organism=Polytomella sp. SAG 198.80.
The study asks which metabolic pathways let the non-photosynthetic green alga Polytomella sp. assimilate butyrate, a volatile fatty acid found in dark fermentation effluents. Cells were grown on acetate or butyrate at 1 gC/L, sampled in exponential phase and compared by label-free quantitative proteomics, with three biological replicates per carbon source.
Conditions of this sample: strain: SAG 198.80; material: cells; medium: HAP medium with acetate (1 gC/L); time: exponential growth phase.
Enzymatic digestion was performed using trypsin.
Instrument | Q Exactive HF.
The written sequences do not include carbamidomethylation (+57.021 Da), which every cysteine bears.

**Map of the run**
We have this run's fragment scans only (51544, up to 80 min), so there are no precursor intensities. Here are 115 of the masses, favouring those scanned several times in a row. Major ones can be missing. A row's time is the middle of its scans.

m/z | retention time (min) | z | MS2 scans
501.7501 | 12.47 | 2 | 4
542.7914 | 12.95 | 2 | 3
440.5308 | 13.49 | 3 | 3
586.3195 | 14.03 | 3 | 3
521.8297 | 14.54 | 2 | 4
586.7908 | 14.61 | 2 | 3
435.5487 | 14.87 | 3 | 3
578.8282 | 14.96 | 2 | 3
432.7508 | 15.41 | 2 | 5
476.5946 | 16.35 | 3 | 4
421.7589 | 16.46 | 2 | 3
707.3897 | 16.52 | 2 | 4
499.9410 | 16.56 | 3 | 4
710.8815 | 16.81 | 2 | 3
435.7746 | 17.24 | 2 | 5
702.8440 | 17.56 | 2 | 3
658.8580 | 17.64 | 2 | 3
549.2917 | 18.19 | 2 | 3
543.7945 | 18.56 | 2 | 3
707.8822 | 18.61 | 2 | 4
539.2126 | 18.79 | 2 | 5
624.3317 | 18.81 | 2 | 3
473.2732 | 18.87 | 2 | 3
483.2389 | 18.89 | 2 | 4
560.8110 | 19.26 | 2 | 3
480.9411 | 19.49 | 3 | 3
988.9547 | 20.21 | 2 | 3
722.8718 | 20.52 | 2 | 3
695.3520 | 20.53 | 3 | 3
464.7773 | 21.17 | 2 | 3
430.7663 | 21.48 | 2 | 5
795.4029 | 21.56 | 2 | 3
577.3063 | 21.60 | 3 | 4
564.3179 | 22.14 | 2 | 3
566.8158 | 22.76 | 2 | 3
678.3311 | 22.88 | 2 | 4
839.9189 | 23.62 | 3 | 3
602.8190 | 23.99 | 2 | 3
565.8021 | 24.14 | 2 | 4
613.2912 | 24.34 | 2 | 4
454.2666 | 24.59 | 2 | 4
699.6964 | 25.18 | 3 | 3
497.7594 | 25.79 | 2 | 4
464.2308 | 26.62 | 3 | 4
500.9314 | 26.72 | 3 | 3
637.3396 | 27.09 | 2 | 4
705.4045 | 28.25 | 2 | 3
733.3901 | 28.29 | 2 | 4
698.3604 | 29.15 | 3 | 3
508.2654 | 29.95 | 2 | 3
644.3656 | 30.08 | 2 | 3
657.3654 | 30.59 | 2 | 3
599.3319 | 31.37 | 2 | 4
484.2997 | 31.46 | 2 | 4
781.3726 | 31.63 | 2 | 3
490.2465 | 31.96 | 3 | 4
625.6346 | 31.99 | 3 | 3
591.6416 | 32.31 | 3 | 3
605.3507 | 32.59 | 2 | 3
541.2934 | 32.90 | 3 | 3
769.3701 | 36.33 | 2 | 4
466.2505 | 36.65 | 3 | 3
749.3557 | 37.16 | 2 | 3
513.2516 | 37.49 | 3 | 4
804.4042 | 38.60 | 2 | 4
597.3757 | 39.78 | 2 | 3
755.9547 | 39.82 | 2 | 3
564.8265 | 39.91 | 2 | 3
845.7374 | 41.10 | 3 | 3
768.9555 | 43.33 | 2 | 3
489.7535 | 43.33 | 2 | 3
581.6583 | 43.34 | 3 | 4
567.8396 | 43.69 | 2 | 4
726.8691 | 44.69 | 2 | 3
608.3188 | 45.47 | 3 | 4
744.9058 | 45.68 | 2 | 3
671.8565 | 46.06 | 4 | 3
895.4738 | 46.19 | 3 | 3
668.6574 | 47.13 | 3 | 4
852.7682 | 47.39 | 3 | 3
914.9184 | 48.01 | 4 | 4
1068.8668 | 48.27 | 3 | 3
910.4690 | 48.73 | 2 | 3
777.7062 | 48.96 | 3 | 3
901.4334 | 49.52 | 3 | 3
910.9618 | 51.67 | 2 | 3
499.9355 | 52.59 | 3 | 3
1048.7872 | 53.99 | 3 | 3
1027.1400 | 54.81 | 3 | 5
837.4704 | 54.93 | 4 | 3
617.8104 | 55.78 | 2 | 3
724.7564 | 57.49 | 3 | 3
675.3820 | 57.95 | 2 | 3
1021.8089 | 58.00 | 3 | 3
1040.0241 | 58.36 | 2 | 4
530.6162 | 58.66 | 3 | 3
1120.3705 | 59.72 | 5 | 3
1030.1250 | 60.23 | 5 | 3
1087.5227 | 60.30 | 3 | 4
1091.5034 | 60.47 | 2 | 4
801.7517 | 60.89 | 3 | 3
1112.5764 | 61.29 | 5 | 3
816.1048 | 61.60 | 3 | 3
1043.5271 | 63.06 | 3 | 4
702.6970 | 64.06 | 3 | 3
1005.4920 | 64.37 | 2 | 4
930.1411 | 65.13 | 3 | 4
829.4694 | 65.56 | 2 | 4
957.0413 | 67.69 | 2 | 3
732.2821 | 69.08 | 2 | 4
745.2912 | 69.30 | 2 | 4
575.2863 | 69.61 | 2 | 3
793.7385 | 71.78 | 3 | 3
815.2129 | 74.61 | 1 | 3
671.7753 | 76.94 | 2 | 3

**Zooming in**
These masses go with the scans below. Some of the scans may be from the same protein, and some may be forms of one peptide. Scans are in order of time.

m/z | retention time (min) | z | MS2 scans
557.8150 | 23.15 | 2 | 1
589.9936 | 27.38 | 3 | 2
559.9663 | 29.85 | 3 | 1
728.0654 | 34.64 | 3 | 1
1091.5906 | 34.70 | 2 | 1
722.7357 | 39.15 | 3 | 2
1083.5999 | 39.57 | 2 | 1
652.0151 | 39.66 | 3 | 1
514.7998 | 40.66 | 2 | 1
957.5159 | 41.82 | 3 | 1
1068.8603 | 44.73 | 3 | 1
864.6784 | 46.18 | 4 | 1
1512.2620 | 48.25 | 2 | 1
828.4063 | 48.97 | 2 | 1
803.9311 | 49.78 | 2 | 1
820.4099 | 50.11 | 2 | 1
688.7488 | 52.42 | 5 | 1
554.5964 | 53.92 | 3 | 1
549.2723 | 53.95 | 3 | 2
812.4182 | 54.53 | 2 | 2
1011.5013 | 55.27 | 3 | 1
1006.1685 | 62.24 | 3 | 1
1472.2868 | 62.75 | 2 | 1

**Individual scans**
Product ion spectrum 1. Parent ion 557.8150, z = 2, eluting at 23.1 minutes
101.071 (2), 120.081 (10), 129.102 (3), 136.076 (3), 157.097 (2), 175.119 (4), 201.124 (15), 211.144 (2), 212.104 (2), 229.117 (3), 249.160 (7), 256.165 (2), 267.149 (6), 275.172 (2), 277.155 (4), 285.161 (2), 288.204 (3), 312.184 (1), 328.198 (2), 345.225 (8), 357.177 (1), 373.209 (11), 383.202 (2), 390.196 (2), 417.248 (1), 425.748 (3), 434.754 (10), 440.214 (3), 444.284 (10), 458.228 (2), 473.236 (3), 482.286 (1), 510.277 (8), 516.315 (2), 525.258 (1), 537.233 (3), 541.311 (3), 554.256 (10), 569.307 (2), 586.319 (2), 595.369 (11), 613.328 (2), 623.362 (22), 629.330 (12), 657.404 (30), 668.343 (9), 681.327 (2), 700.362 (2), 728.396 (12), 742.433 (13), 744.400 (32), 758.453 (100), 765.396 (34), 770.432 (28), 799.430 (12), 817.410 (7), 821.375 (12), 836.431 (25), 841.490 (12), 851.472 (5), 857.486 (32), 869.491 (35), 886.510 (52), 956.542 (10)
Ions assigned:
101.071	Imm-Q
129.102	int(VG-CO)
157.097	int(VG)
175.119	y1
201.124	a2
229.117	b2
288.204	y2
328.198	y3-NH3
345.225	y3
357.177	b3
434.754	y8-H2O^2+
440.214	b4-H2O
458.228	b4
541.311	y5-NH3
657.404	y6
758.453	y7
869.491	y8-NH3
886.510	y8
Interpretation: DLQTVNVGLR (almost certain, 99%)

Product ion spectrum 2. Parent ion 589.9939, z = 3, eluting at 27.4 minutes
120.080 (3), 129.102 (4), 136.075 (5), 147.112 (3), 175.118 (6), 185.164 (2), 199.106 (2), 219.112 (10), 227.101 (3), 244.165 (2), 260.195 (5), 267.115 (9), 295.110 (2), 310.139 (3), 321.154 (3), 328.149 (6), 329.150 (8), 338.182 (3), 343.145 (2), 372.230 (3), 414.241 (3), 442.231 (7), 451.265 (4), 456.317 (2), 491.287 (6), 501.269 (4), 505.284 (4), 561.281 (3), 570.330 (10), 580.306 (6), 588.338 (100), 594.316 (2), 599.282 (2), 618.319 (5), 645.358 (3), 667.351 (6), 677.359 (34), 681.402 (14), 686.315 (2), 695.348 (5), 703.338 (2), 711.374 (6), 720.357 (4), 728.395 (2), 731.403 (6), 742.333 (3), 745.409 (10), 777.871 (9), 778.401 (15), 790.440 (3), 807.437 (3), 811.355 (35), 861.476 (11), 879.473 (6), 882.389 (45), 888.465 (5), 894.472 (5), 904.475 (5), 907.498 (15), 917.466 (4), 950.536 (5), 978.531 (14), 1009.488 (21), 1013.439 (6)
Ions assigned:
136.075	Imm-Y
175.118	y1
185.164	a2
321.154	y2-NH3
338.182	y2
451.265	y3
580.306	y4
677.359	y5
681.402	b6
790.440	y6
861.476	y7
907.498	b8
950.536	a9
978.531	b9
Interpretation: VLTRPNPEALPEIYR (almost certain, 99%)

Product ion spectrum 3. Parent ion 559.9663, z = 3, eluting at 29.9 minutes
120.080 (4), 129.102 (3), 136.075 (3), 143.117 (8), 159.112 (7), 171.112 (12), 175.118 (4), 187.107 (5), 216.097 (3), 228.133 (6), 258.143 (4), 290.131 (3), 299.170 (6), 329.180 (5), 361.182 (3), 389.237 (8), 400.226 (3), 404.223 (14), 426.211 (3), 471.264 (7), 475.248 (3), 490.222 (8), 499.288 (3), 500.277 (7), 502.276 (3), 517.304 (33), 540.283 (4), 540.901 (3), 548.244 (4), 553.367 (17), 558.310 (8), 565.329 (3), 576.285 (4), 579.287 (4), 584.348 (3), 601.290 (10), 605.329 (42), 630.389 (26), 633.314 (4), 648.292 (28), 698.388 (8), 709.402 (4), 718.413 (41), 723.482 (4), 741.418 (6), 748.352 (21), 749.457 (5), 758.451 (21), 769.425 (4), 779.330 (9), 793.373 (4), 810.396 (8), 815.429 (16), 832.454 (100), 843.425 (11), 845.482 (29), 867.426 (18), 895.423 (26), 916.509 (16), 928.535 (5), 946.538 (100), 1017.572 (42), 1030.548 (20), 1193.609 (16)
Ions assigned:
136.075	Imm-Y
159.112	a2
175.118	y1
187.107	b2
299.170	int(VAQ)
329.180	int(SQL)
404.223	y3
499.288	y4-H2O
500.277	y4-NH3
517.304	y4
630.389	y5
741.418	y6-NH3
758.451	y6
845.482	y7
916.509	y8
1030.548	y9
1193.609	y10
Interpretation: SVVAQYNASQLLTQR (almost certain, 99%)

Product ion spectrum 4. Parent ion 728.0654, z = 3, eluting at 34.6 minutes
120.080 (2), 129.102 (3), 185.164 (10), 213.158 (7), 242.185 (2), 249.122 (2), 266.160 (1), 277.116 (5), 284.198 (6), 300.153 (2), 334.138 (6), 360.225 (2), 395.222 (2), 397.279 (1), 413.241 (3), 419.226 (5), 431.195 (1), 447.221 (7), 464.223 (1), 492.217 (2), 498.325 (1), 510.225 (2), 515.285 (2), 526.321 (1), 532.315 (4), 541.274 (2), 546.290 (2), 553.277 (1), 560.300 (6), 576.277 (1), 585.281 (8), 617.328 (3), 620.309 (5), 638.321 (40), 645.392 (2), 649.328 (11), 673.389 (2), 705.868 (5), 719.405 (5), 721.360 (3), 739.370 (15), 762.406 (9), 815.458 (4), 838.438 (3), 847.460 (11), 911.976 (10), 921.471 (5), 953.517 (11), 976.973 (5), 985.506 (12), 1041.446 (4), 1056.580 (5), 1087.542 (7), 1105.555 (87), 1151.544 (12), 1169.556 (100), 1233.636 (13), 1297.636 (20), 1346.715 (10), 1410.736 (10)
Ions assigned:
120.080	Imm-F
129.102	y1-H2O
185.164	a2
213.158	b2
242.185	int(LK)
249.122	int(FE-CO)
266.160	y2-H2O
277.116	int(FE)
284.198	int(GIL)
300.153	int(EGI)
334.138	int(FEG)
360.225	b3
397.279	int(GILL)
431.195	int(PSM[Oxidation]V)
447.221	int(IFEG)
492.217	int(PGAEH)
541.274	y5
546.290	b5
576.277	y11-H2O^2+
585.281	y11^2+
617.328	y12-CH4SO^2+
620.309	y6-H2O
638.321	y6
649.328	y12^2+
705.868	y13^2+
721.360	y7-H2O
739.370	y7
762.406	y14^2+
838.438	y8
847.460	y16^2+
911.976	y17^2+
921.471	y9-CH4SO
953.517	y18-CH4SO^2+
985.506	y18^2+
1105.555	y11-CH4SO
1151.544	y11-H2O
1169.556	y11
1297.636	y12
1410.736	y13
Interpretation: VIFEGILLKPSM[Oxidation]VTPGAEHK (almost certain, 99%)

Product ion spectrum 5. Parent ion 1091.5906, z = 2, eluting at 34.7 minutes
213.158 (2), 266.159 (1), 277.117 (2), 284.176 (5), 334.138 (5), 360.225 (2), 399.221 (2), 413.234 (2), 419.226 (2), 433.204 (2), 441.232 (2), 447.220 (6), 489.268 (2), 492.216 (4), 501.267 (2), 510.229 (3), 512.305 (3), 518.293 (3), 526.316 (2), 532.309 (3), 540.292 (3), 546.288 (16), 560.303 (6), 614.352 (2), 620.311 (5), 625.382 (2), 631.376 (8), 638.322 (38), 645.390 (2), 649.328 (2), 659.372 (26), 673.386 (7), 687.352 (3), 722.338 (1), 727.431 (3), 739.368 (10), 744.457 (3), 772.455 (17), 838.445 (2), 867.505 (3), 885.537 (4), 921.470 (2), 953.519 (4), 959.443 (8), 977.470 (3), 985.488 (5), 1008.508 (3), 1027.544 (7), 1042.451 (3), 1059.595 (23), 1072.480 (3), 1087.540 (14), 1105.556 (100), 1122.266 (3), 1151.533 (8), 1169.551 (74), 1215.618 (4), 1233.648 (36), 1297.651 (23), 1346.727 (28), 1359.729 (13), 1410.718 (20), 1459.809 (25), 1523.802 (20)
Same neutral mass as scan 4, in a different charge state and at about the same time. Shared peaks include scan 4's b5, y6, y7, y8, y11, y12, y12^2+ and y13.
Ions assigned:
213.158	b2
266.159	y2-H2O
277.117	int(FE)
334.138	int(FEG)
360.225	b3
413.234	int(EGIL)
447.220	int(IFEG)
489.268	b4
492.216	int(PGAEH)
518.293	a5
546.288	b5
620.311	y6-H2O
631.376	a6
638.322	y6
649.328	y12^2+
659.372	b6
722.338	y7-NH3
739.368	y7
744.457	a7
772.455	b7
838.445	y8
885.537	b8
921.470	y9-CH4SO
1008.508	y10-CH4SO
1059.595	precursor-CH4SO^2+
1105.556	y11-CH4SO
1151.533	y11-H2O
1169.551	y11
1233.648	y12-CH4SO
1297.651	y12
1346.727	y13-CH4SO
1410.718	y13
1459.809	y14-CH4SO
1523.802	y14
Interpretation: VIFEGILLKPSM[Oxidation]VTPGAEHK (almost certain, 99%)

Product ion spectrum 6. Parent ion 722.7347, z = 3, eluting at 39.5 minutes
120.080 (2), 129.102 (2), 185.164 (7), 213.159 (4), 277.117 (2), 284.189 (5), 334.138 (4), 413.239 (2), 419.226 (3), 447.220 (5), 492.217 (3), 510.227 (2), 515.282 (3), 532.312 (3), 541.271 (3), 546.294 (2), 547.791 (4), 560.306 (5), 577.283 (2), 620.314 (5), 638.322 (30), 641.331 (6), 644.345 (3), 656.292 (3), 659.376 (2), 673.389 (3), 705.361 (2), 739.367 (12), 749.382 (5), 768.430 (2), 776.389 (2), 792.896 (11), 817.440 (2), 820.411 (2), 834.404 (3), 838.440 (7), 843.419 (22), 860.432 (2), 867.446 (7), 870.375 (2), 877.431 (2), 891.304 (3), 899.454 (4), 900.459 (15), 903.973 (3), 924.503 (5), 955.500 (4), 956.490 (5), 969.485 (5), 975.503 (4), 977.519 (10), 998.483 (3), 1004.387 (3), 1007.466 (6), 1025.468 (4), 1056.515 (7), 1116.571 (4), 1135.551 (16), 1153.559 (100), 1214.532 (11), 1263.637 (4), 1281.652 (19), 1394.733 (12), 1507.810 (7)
Relative to scan 5, the neutral mass is about 15.98 Da lighter. Recurring here: that scan's b2, b5, b6, y6, y7 and y8. Shifted by that mass, divided by the ion's charge: that scan's y11 to 1153.559, y12 to 1281.652, y12^2+ to 641.331, y13 to 1394.733, y14 to 1507.810.
Ions assigned:
120.080	Imm-F
129.102	y1-H2O
185.164	a2
213.159	b2
277.117	int(FE)
334.138	int(FEG)
413.239	int(EGIL)
447.220	int(IFEG)
492.217	int(PGAEH)
541.271	y5
546.294	b5
577.283	y11^2+
620.314	y6-H2O
638.322	y6
641.331	y12^2+
659.376	b6
739.367	y7
820.411	y8-H2O
838.440	y8
903.973	y17^2+
969.485	y9
977.519	y18^2+
1056.515	y10
1135.551	y11-H2O
1153.559	y11
1263.637	y12-H2O
1281.652	y12
1394.733	y13
1507.810	y14
Interpretation: VIFEGILLKPSMVTPGAEHK (almost certain, 99%)

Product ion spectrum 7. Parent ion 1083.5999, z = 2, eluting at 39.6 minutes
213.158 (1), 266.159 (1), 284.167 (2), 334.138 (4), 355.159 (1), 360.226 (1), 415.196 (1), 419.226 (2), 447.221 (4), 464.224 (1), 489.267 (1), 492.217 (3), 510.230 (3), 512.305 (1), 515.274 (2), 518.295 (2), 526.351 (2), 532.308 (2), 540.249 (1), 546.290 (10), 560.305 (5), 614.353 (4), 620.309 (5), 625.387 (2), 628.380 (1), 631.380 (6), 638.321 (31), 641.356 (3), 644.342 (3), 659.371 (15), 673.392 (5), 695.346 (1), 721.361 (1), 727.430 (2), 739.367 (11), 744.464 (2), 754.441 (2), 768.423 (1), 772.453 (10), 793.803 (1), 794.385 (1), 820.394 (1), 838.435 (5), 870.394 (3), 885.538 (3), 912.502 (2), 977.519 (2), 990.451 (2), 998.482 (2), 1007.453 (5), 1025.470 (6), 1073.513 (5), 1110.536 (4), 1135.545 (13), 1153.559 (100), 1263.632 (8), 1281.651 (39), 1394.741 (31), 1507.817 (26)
Same neutral mass as scan 6, at another charge and at about the same time. Recurring here: that scan's y6, y7, y8, y11, y12, y13, y14 and y18^2+.
Ions assigned:
213.158	b2
266.159	y2-H2O
284.167	y2
334.138	int(FEG)
355.159	int(PGAE)
360.226	b3
415.196	int(PSMV)
447.221	int(IFEG)
489.267	b4
492.217	int(PGAEH)
518.295	a5
546.290	b5
620.309	y6-H2O
631.380	a6
638.321	y6
641.356	b6-H2O
659.371	b6
721.361	y7-H2O
739.367	y7
744.464	a7
754.441	b7-H2O
772.453	b7
838.435	y8
885.538	b8
977.519	y18^2+
1135.545	y11-H2O
1153.559	y11
1263.632	y12-H2O
1281.651	y12
1394.741	y13
1507.817	y14
Interpretation: VIFEGILLKPSMVTPGAEHK (almost certain, 99%)

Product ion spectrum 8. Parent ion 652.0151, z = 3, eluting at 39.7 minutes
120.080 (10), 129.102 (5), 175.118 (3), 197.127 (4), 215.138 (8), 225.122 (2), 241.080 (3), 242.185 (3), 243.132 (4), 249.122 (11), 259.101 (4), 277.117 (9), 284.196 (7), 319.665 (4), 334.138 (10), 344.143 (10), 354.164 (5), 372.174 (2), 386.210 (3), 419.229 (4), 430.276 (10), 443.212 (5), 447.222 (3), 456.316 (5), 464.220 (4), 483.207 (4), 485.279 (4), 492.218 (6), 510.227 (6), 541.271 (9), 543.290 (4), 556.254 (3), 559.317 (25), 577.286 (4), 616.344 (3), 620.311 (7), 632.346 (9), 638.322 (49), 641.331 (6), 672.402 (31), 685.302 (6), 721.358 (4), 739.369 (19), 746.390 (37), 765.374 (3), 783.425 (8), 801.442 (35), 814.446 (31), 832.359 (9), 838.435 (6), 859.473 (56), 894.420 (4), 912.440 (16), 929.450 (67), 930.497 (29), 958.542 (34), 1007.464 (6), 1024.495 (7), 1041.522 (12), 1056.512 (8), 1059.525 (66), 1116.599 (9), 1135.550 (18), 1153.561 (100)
Relative to scan 6, this peptide measures about 212.16 Da lighter. Shared peaks include scan 6's y5, y6, y7, y8, y10, y11, y11^2+ and y12^2+. Shifted by that mass: scan 6's b5 to 334.138 (b3 here), b6 to 447.222 (b4 here).
Ions assigned:
120.080	Imm-F
129.102	y1-H2O
249.122	a2
277.117	b2
284.196	int(GIL)
319.665	y6^2+
334.138	b3
419.229	a4
447.222	b4
492.218	int(PGAEH)
541.271	y5
577.286	y11^2+
620.311	y6-H2O
638.322	y6
641.331	y12^2+
721.358	y7-H2O
739.369	y7
838.435	y8
1056.512	y10
1116.599	b10
1135.550	y11-H2O
1153.561	y11
Interpretation: FEGILLKPSMVTPGAEHK (almost certain, 99%)

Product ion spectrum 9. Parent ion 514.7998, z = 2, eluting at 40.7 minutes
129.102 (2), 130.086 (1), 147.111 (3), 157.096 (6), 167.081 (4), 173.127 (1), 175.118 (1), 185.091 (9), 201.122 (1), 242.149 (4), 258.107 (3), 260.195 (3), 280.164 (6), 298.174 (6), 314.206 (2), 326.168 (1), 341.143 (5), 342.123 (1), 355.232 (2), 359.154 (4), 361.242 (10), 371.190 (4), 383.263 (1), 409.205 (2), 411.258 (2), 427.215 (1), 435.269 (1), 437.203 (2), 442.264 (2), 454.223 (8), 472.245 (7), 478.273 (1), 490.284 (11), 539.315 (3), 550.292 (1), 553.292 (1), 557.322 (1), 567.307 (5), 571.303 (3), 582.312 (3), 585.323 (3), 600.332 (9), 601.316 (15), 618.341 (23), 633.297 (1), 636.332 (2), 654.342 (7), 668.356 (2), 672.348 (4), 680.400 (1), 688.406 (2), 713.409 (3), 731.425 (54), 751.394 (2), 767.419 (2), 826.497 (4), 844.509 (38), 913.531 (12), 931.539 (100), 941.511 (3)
Ions assigned:
129.102	y1-H2O
130.086	y1-NH3
147.111	y1
157.096	a2
167.081	b2-H2O
173.127	int(SI-CO)
185.091	b2
201.122	int(SI)
242.149	int(IQ)
258.107	int(QE)
260.195	y2
280.164	b3-H2O
298.174	b3
314.206	int(SII)
341.143	int(QET-H2O)
355.232	int(IIQ)
359.154	int(QET)
361.242	y3
371.190	int(IQE)
383.263	a4
411.258	b4
442.264	int(SIIQ)
490.284	y4
539.315	b5
600.332	y5-H2O
601.316	y5-NH3
618.341	y5
668.356	b6
713.409	y6-H2O
731.425	y6
751.394	b7-H2O
826.497	y7-H2O
844.509	y7
913.531	y8-H2O
931.539	y8
Interpretation: PSIIQETLK (almost certain, 99%)

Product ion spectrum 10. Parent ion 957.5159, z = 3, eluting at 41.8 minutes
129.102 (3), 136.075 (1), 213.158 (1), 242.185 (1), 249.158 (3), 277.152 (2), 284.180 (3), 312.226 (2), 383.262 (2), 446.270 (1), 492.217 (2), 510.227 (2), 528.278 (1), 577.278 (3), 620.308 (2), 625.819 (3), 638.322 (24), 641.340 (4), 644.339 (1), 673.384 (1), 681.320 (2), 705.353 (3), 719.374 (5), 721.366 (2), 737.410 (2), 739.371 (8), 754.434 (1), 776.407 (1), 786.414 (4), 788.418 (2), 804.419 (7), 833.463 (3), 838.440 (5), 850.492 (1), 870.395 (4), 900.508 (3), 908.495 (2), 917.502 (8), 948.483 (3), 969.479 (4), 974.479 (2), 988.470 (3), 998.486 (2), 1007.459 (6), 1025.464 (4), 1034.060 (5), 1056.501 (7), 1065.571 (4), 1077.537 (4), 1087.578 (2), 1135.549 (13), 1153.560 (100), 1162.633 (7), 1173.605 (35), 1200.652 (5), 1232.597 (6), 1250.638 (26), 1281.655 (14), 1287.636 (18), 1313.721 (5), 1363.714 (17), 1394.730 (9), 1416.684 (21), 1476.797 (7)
Compared with scan 7, the neutral mass is about 704.34 Da heavier. Shared peaks include that scan's y6, y7, y8, y11, y12 and y13. Shifted by that mass: that scan's b2 to 917.502 (b8 here), b5 to 1250.638 (b11 here), b6 to 1363.714 (b12 here), b7 to 1476.797 (b13 here).
Ions assigned:
129.102	y1-H2O
136.075	Imm-Y
213.158	int(VI)
242.185	int(LK)
249.158	a2
277.152	b2
492.217	int(PGAEH)
577.278	y11^2+
620.308	y6-H2O
625.819	b11^2+
638.322	y6
641.340	y12^2+
705.353	b6
721.366	y7-H2O
739.371	y7
786.414	b7-H2O
804.419	b7
838.440	y8
850.492	b15-H2O^2+
917.502	b8
969.479	y9
1034.060	y19^2+
1056.501	y10
1135.549	y11-H2O
1153.560	y11
1250.638	b11
1281.655	y12
1363.714	b12
1394.730	y13
1476.797	b13
Interpretation: YLADNKVIFEGILLKPSMVTPGAEHK (almost certain, 99%)

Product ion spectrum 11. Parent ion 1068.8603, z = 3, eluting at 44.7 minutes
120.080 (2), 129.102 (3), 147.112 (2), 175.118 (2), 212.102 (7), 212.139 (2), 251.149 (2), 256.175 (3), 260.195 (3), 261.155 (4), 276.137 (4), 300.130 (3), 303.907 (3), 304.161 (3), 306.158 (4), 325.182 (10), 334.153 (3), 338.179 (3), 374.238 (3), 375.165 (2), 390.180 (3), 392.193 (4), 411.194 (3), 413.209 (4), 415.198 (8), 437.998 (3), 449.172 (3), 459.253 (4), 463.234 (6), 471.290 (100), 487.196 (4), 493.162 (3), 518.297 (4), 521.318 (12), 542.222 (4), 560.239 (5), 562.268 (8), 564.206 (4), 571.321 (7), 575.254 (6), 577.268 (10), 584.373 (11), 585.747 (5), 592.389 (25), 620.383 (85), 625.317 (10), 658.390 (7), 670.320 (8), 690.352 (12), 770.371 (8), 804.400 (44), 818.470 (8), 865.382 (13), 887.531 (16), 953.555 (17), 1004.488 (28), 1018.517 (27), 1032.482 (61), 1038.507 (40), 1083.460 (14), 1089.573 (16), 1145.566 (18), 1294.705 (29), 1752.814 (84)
Ions assigned:
120.080	b2-NH3^2+
129.102	y1-H2O
147.112	y1
256.175	b2
261.155	y2
325.182	int(AVPG)
375.165	y3-NH3
392.193	y3
413.209	int(NLNA)
415.198	int(PGIM[Oxidation])
459.253	y8^2+
463.234	y4
521.318	b5
560.239	y5-NH3
562.268	int(PGIM[Oxidation]F)
577.268	y5
592.389	a6
620.383	b6
690.352	y6
804.400	y7
887.531	b9
1018.517	y9
1089.573	y10
1294.705	b12
Interpretation: RVPPAVPGIM[Oxidation]FLSGGQSEM[Oxidation]EATLNLNAMNK (highly likely, 90%)

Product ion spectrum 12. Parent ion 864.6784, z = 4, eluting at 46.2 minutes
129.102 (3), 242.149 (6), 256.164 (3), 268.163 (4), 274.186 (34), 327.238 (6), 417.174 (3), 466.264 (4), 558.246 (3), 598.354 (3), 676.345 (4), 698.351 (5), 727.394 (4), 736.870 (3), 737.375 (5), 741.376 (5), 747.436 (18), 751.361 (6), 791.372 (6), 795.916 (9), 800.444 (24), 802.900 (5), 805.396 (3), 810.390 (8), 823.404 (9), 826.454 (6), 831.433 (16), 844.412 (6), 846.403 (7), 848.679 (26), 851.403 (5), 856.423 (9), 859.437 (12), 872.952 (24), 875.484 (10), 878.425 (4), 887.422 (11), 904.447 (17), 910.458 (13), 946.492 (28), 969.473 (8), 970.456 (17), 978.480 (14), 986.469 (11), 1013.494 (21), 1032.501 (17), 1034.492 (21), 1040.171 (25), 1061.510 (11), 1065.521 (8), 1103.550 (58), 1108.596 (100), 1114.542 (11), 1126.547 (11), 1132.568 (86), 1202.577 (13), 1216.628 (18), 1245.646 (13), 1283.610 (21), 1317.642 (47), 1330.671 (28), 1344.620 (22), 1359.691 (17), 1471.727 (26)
Ions assigned:
242.149	b3
274.186	y2
598.354	b6
698.351	y16^3+
727.394	b7
795.916	y12^2+
826.454	b8
831.433	y13^2+
848.679	precursor-CH4SO^4+
875.484	y7
910.458	y22^3+
946.492	y15-CH4SO^2+
969.473	y15-H2O^2+
978.480	y15^2+
1034.492	y25^3+
1061.510	b27^3+
Interpretation: LAGIKDEVYSEGTHFM[Oxidation]APWFERPIIYDVR (highly likely, 90%)

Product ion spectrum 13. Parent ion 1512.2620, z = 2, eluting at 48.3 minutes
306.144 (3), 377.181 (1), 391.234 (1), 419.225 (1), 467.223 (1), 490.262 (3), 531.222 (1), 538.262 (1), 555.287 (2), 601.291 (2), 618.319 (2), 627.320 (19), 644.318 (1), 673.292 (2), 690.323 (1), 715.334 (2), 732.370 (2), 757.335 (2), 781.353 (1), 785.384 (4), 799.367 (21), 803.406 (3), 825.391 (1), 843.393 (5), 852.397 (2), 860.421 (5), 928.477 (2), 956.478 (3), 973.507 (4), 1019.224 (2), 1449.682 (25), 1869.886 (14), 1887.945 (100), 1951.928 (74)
Ions assigned:
306.144	b3
391.234	a4
419.225	b4
490.262	b5
601.291	b6-NH3
618.319	b6
627.320	y5
715.334	b7-NH3
732.370	b7
781.353	y7-H2O
785.384	b8-H2O
799.367	y7
803.406	b8
843.393	b9-NH3
860.421	b9
956.478	b10-NH3
973.507	b10
1887.945	y17-CH4SO
1951.928	y17
Interpretation: YAAIAQNAGLVPIVEPEILM[Oxidation]DGDHSIDR (highly likely, 90%)

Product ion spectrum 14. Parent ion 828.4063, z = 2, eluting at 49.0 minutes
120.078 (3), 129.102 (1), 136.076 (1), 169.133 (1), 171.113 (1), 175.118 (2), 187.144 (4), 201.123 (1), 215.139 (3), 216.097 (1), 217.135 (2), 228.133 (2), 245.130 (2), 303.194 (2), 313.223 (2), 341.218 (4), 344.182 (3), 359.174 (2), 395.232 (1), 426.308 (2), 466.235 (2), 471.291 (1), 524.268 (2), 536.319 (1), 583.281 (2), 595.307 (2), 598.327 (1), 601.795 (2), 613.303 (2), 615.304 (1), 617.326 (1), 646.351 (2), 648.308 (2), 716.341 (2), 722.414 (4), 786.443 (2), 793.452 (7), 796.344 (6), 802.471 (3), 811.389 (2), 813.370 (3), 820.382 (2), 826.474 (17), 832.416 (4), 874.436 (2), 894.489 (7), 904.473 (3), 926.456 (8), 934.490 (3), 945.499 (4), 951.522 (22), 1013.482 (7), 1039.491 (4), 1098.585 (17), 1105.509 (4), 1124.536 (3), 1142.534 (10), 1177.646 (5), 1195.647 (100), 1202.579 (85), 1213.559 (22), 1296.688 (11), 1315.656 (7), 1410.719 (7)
Ions assigned:
120.078	Imm-F
129.102	y1-H2O
187.144	a2
215.139	b2
344.182	b3
395.232	y3
524.268	y4
595.307	y5
648.308	y11-NH3^2+
796.344	y6-NH3
813.370	y6
926.456	y7
1013.482	y8
1124.536	y9-H2O
1142.534	y9
1213.559	y10
Interpretation: TLEVAESIW[Dioxidation]AETFK (highly likely, 90%)

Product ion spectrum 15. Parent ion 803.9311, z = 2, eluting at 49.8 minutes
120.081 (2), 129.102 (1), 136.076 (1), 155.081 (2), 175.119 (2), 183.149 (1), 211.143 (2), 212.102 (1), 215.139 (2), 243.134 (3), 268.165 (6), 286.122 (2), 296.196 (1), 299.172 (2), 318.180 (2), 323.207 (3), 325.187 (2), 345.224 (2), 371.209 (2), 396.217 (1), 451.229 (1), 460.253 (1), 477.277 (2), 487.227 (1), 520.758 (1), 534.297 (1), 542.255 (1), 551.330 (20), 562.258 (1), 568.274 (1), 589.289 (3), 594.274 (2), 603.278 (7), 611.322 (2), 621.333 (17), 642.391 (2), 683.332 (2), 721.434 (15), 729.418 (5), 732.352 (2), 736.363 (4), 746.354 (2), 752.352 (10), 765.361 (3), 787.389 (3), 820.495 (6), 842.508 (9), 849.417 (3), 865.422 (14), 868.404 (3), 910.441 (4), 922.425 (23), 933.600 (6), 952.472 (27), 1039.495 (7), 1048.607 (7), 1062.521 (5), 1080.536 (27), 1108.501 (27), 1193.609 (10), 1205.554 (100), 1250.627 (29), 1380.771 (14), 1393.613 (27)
Ions assigned:
136.076	Imm-Y
175.119	y1
215.139	a2
243.134	b2
299.172	int(GLQ)
345.224	y3
460.253	y4
589.289	y5
752.352	y6
952.472	y8
1062.521	y9-H2O
1080.536	y9
1193.609	y10
1250.627	y11
Interpretation: LEIGLQSIYEDVAR via the M+1 peak (almost certain, 99%)

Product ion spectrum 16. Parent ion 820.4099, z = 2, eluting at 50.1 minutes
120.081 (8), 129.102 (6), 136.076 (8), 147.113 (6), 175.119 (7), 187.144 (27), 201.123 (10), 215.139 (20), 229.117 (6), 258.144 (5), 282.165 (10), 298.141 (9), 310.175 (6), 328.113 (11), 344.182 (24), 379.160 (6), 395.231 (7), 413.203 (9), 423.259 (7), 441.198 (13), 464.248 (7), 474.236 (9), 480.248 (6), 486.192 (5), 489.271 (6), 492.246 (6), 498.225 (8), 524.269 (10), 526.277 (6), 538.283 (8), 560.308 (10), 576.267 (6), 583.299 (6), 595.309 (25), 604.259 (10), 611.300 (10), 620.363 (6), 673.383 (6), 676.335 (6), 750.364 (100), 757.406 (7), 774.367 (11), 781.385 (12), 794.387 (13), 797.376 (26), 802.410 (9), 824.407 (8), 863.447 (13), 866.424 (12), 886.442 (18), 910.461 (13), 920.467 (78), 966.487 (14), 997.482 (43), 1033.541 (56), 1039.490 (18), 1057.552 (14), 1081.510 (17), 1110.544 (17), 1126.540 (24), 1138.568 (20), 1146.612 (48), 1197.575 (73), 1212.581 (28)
Compared with scan 14, the neutral mass is about 15.99 Da lighter. Shared peaks include that scan's b2, b3, y3, y4 and y5. Moved by the same mass: that scan's y6 to 797.376, y7 to 910.461, y8 to 997.482, y9 to 1126.540, y10 to 1197.575.
Ions assigned:
120.081	Imm-F
129.102	y1-H2O
147.113	y1
187.144	a2
215.139	b2
344.182	b3
395.231	y3
474.236	int(SIW[Oxidation]A)
524.269	y4
595.309	y5
797.376	y6
910.461	y7
997.482	y8
1126.540	y9
1197.575	y10
Interpretation: TLEVAESIW[Oxidation]AETFK (more likely than not, 75%) or other (less likely, 25%)

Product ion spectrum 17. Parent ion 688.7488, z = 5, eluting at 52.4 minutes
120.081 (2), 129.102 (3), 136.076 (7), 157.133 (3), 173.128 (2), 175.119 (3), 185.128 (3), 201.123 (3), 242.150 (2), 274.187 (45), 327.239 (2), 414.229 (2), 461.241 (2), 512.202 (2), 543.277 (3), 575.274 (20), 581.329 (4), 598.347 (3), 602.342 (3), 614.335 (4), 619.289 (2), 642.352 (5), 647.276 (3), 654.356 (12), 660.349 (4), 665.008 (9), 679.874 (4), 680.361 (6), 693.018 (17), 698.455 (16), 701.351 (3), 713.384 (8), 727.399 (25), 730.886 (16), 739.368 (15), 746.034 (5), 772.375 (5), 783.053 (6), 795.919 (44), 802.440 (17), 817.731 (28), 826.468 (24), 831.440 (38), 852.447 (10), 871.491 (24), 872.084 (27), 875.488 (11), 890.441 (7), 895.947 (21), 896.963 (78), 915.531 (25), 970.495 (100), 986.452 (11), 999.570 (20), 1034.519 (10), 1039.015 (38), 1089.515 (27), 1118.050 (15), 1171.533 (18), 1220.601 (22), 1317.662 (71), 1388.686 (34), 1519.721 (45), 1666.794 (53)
Compared with scan 12, this peptide measures about 15.98 Da lighter. The peaks in common include that scan's b3, b6, b7, b8, y2, y7, y12^2+ and y13^2+. Moved by the same mass, divided by the ion's charge: that scan's y15^2+ to 970.495, y16^3+ to 693.018.
Ions assigned:
120.081	Imm-F
136.076	Imm-Y
157.133	a2
175.119	y1
185.128	b2
242.150	b3
274.187	y2
581.329	b6-NH3
598.347	b6
654.356	y10^2+
693.018	y16^3+
727.399	b7
795.919	y12^2+
817.731	y20^3+
826.468	b8
831.440	y13^2+
872.084	y21^3+
875.488	y7
896.963	y14^2+
970.495	y15^2+
986.452	y24^3+
1039.015	y16^2+
1118.050	y18^2+
Interpretation: LAGIKDEVYSEGTHFMAPWFERPIIYDVR (almost certain, 99%)

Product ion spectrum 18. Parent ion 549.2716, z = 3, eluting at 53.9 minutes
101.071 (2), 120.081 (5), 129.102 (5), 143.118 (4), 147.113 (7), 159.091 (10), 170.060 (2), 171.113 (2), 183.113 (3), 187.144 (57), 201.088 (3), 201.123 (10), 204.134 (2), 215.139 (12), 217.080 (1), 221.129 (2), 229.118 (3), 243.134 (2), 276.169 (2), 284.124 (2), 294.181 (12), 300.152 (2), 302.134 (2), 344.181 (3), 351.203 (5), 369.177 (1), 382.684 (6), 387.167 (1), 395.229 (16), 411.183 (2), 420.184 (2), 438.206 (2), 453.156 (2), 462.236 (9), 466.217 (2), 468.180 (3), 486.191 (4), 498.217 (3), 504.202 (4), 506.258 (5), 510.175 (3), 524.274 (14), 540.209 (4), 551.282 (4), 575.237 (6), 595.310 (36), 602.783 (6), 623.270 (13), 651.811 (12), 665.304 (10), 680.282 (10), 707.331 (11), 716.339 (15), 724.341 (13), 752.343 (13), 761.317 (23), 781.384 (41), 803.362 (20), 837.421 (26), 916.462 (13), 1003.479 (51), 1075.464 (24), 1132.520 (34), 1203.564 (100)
Relative to scan 14, this peptide measures about 10.01 Da lighter. Recurring here: scan 14's b2, b3, y3, y4 and y5. Moved by the same mass: scan 14's y9 to 1132.520, y10 to 1203.564.
Ions assigned:
120.081	Imm-F
129.102	y1-H2O
143.118	int(VA-CO)
147.113	y1
159.091	Imm-W
171.113	int(VA)
183.113	int(SI-H2O)
187.144	a2
201.088	int(AE)
201.123	int(SI)
215.139	b2
229.118	int(EV)
243.134	int(LE)
276.169	y2-H2O
284.124	int(AET-H2O)
294.181	y2
302.134	int(AET)
344.181	b3
382.684	y6-NH3^2+
387.167	int(WAE)
395.229	y3
506.258	y4-H2O
524.274	y4
595.310	y5
651.811	y11^2+
665.304	b6
707.331	y12-H2O^2+
716.339	y12^2+
752.343	b7
781.384	y6
1132.520	y9
1203.564	y10
Interpretation: TLEVAESIWAETFK plus a sodium ion in place of a proton (+21.982 Da), site not determined (highly likely, 90%)

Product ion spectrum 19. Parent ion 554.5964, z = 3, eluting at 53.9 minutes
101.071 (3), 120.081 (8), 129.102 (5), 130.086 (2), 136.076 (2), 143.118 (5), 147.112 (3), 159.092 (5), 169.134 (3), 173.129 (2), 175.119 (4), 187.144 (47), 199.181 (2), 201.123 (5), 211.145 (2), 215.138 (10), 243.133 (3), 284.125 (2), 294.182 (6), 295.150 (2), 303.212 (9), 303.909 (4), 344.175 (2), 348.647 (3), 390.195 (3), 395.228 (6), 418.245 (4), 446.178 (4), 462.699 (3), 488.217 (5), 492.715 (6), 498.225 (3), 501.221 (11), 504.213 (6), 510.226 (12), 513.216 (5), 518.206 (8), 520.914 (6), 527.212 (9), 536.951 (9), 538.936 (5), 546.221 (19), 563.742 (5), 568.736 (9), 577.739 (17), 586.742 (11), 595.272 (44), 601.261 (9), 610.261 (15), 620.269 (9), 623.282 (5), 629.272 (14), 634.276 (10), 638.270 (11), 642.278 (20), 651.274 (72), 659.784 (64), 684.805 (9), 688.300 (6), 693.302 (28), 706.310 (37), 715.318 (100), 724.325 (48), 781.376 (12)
Compared with scan 14, this peptide measures about 5.97 Da heavier. Recurring here: that scan's b2, b3 and y3.
Ions assigned:
120.081	Imm-F
129.102	y1-H2O
130.086	y1-NH3
147.112	y1
159.092	Imm-W
187.144	a2
215.138	b2
294.182	y2
344.175	b3
395.228	y3
501.221	y8-H2O^2+
510.226	y8^2+
520.914	y13^3+
601.261	y10-H2O^2+
610.261	y10^2+
715.318	y12-H2O^2+
724.325	y12^2+
Interpretation: TLEVAESIWAETFK + a calcium ion in place of two protons (+37.947 Da) (site open) (highly likely, 90%)

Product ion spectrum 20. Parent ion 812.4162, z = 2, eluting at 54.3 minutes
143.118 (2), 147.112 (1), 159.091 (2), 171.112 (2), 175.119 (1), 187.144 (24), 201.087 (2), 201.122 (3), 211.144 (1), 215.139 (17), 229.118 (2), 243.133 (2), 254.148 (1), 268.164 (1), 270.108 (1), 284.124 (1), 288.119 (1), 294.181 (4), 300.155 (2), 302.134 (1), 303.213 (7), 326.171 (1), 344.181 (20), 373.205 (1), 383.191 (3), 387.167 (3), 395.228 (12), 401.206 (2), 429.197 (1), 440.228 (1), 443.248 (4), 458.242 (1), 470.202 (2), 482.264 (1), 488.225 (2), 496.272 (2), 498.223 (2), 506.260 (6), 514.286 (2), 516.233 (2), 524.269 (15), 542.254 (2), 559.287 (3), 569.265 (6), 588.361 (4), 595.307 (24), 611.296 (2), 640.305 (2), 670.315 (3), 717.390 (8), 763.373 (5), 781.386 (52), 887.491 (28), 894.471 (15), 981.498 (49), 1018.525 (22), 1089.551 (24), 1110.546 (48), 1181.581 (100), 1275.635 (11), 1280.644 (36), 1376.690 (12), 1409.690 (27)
Relative to scan 18, this peptide measures about 21.98 Da lighter. Recurring here: that scan's b2, b3, y1, y2, y3, y4, y5 and y6. Shifted by that mass: that scan's y9 to 1110.546, y10 to 1181.581.
Ions assigned:
143.118	int(VA-CO)
147.112	y1
159.091	Imm-W
171.112	int(VA)
187.144	a2
201.087	int(AE)
201.122	int(SI)
215.139	b2
229.118	int(EV)
243.133	int(LE)
270.108	int(AES-H2O)
284.124	int(AET-H2O)
288.119	int(AES)
294.181	y2
300.155	int(EVA)
302.134	int(AET)
326.171	b3-H2O
344.181	b3
387.167	int(WAE)
395.228	y3
401.206	int(AESI)
429.197	int(EVAE)
443.248	b4
458.242	int(SIWA)
496.272	b5-H2O
506.260	y4-H2O
514.286	b5
524.269	y4
595.307	y5
763.373	y6-H2O
781.386	y6
894.471	y7
981.498	y8
1110.546	y9
1181.581	y10
1280.644	y11
1409.690	y12
Interpretation: TLEVAESIWAETFK (almost certain, 99%)

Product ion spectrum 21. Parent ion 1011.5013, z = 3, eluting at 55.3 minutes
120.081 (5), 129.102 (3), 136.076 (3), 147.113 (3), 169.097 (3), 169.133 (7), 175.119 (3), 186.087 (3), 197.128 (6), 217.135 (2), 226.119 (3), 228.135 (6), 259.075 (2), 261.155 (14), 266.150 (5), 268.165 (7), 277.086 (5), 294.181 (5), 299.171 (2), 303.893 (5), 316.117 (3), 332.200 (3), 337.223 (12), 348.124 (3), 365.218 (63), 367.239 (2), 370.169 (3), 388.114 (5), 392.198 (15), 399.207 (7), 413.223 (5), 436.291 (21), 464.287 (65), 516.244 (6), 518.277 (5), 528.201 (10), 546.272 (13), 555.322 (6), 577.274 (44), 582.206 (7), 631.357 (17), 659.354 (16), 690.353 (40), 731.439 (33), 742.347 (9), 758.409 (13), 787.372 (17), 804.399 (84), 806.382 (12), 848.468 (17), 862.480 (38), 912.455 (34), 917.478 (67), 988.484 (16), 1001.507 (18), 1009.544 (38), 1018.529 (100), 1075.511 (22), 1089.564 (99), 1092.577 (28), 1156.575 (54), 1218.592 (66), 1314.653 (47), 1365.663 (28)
Compared with scan 11, this peptide measures about 172.08 Da lighter. The peaks in common include scan 11's y1, y2, y3, y5, y6, y7, y9 and y10.
Ions assigned:
120.081	Imm-F
129.102	y1-H2O
147.113	y1
169.097	int(PA)
169.133	a2
186.087	int(GQ)
197.128	b2
228.135	int(LN)
259.075	int(EM[Oxidation]-H2O)
261.155	y2
266.150	int(PPA)
268.165	int(PAV)
277.086	int(EM[Oxidation])
294.181	b3
299.171	int(LNA)
337.223	a4
348.124	int(M[Oxidation]EA)
365.218	b4
392.198	y3
399.207	int(PGIM)
436.291	a5
464.287	b5
546.272	int(PGIMF)
577.274	y5
659.354	int(PGIMFL)
690.353	y6
731.439	b8
787.372	y7-NH3
804.399	y7
862.480	b9
917.478	y8
1001.507	y9-NH3
1009.544	b10
1018.529	y9
1089.564	y10
1218.592	y11
1365.663	y12
Interpretation: VPPAVPGIMFLSGGQSEM[Oxidation]EATLNLNAMNK (almost certain, 99%)

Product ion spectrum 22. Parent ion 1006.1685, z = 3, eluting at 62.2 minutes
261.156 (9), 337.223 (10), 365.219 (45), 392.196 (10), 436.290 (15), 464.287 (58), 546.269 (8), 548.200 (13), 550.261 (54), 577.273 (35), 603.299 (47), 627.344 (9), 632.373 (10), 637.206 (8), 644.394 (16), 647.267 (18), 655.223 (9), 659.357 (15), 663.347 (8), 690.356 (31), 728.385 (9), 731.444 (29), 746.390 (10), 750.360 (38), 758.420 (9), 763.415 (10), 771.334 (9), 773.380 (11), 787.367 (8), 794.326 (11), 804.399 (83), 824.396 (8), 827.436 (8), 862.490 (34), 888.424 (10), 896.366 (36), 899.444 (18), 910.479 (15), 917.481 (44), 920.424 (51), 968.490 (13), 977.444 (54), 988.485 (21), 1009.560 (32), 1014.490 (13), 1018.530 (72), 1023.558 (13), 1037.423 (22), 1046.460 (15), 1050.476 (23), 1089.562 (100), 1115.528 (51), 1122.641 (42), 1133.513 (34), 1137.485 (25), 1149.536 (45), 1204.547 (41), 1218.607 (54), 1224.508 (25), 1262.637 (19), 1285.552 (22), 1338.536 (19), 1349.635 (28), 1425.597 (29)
Relative to scan 21, this peptide measures about 16.00 Da lighter. Shared peaks include that scan's y3, y5, y6, y7, y8, y9, y10 and y11. Shifted by that mass: scan 21's y12 to 1349.635.
Ions assigned:
261.156	y2
337.223	a4
365.219	b4
392.196	y3
436.290	a5
464.287	b5
546.269	int(PGIMF)
577.273	y5
659.357	int(PGIMFL)
690.356	y6
731.444	b8
787.367	y7-NH3
804.399	y7
862.490	b9
917.481	y8
1009.560	b10
1018.530	y9
1089.562	y10
1122.641	b11
1218.607	y11
1349.635	y12
Interpretation: VPPAVPGIMFLSGGQSEMEATLNLNAMNK (almost certain, 99%)

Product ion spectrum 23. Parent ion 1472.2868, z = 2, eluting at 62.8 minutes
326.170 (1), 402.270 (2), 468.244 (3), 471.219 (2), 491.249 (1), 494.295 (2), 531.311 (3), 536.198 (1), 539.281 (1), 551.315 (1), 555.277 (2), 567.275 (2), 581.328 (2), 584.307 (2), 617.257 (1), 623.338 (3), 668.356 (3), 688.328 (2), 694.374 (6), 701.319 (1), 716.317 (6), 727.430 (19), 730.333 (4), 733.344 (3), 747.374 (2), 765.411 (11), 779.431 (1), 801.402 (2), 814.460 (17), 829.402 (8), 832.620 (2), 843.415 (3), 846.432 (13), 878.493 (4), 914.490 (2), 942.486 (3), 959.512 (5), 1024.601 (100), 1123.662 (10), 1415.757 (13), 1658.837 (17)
Ions assigned:
326.170	int(EVP)
402.270	y4
468.244	int(PVEAA)
491.249	b4
494.295	int(PISPV)
531.311	y5
536.198	int(NEYE)
581.328	int(PVEAAI)
623.338	int(PISPVE)
716.317	b7-NH3
727.430	y7
733.344	b7
814.460	y8
829.402	b8-NH3
846.432	b8
942.486	b9-NH3
959.512	b9
1024.601	y10
1123.662	y11
1415.757	y13
1658.837	y15
Interpretation: VYLDAGNLLLNVNEYEVPISPVEAAIK (highly likely, 90%)

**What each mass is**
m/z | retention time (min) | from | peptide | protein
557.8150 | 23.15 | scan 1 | DLQTVNVGLR | Prohibitin (A0A7S0VRM3)
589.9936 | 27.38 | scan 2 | VLTRPNPEALPEIYR | Prohibitin (A0A7S0VRM3)
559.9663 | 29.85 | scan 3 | SVVAQYNASQLLTQR | Prohibitin (A0A7S0VRM3)
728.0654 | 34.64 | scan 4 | VIFEGILLKPSM[Oxidation]VTPGAEHK | a variant or close relative of Fructose-bisphosphate aldolase (A0A7S0USX9)
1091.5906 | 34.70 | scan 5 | VIFEGILLKPSM[Oxidation]VTPGAEHK | a variant or close relative of Fructose-bisphosphate aldolase (A0A7S0USX9)
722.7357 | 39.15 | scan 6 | VIFEGILLKPSMVTPGAEHK | a variant or close relative of Fructose-bisphosphate aldolase (A0A7S0USX9)
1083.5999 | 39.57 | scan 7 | VIFEGILLKPSMVTPGAEHK | a variant or close relative of Fructose-bisphosphate aldolase (A0A7S0USX9)
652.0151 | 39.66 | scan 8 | FEGILLKPSMVTPGAEHK | a variant or close relative of Fructose-bisphosphate aldolase (A0A7S0USX9)
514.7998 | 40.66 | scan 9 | PSIIQETLK | Prohibitin (A0A7S0VRM3)
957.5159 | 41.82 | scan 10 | YLADNKVIFEGILLKPSMVTPGAEHK | a variant or close relative of Fructose-bisphosphate aldolase (A0A7S0USX9)
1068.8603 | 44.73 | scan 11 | RVPPAVPGIM[Oxidation]FLSGGQSEM[Oxidation]EATLNLNAMNK | a variant or close relative of Fructose-bisphosphate aldolase (A0A7S0USX9)
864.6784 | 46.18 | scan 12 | LAGIKDEVYSEGTHFM[Oxidation]APWFERPIIYDVR | Prohibitin (A0A7S0VRM3)
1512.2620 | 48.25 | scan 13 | YAAIAQNAGLVPIVEPEILM[Oxidation]DGDHSIDR | Fructose-bisphosphate aldolase (A0A7S0USX9)
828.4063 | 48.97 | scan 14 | TLEVAESIW[Dioxidation]AETFK | a variant or close relative of Fructose-bisphosphate aldolase (A0A7S0USX9)
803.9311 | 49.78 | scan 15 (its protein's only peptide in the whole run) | LEIGLQSIYEDVAR via the M+1 peak | Elongator complex protein 3 (A0A7S0V6D8) (rests on one peptide)
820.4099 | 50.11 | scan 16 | TLEVAESIW[Oxidation]AETFK (uncertain) | a variant or close relative of Fructose-bisphosphate aldolase (A0A7S0USX9), if the peptide is right
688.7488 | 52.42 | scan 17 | LAGIKDEVYSEGTHFMAPWFERPIIYDVR | Prohibitin (A0A7S0VRM3)
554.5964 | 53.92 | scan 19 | TLEVAESIWAETFK plus a calcium ion in place of two protons (+37.947 Da), site not determined | a variant or close relative of Fructose-bisphosphate aldolase (A0A7S0USX9)
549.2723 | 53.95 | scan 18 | TLEVAESIWAETFK, carrying a sodium ion in place of a proton (+21.982 Da) at an undetermined site | a variant or close relative of Fructose-bisphosphate aldolase (A0A7S0USX9)
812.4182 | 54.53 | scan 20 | TLEVAESIWAETFK | a variant or close relative of Fructose-bisphosphate aldolase (A0A7S0USX9)
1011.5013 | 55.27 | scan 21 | VPPAVPGIMFLSGGQSEM[Oxidation]EATLNLNAMNK | a variant or close relative of Fructose-bisphosphate aldolase (A0A7S0USX9)
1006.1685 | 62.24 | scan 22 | VPPAVPGIMFLSGGQSEMEATLNLNAMNK | a variant or close relative of Fructose-bisphosphate aldolase (A0A7S0USX9)
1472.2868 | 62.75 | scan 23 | VYLDAGNLLLNVNEYEVPISPVEAAIK | Prohibitin (A0A7S0VRM3)

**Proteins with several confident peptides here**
- Scans 1, 2, 3, 9, 12, 17 and 23: 6 peptides of Prohibitin (PPAR00522_LOCUS22143, A0A7S0VRM3, Polytomella parva). These scans cover residues 64-92, 106-130, 142-165 and 279-305 of its 307 residues.
- Scans 4, 5, 6, 7, 8, 10, 11, 13, 14, 18, 19, 20, 21 and 22: 7 peptides of Fructose-bisphosphate aldolase (PPAR00522_LOCUS4779, A0A7S0USX9, Polytomella parva) or of its close relatives. Scan 16 may belong here too.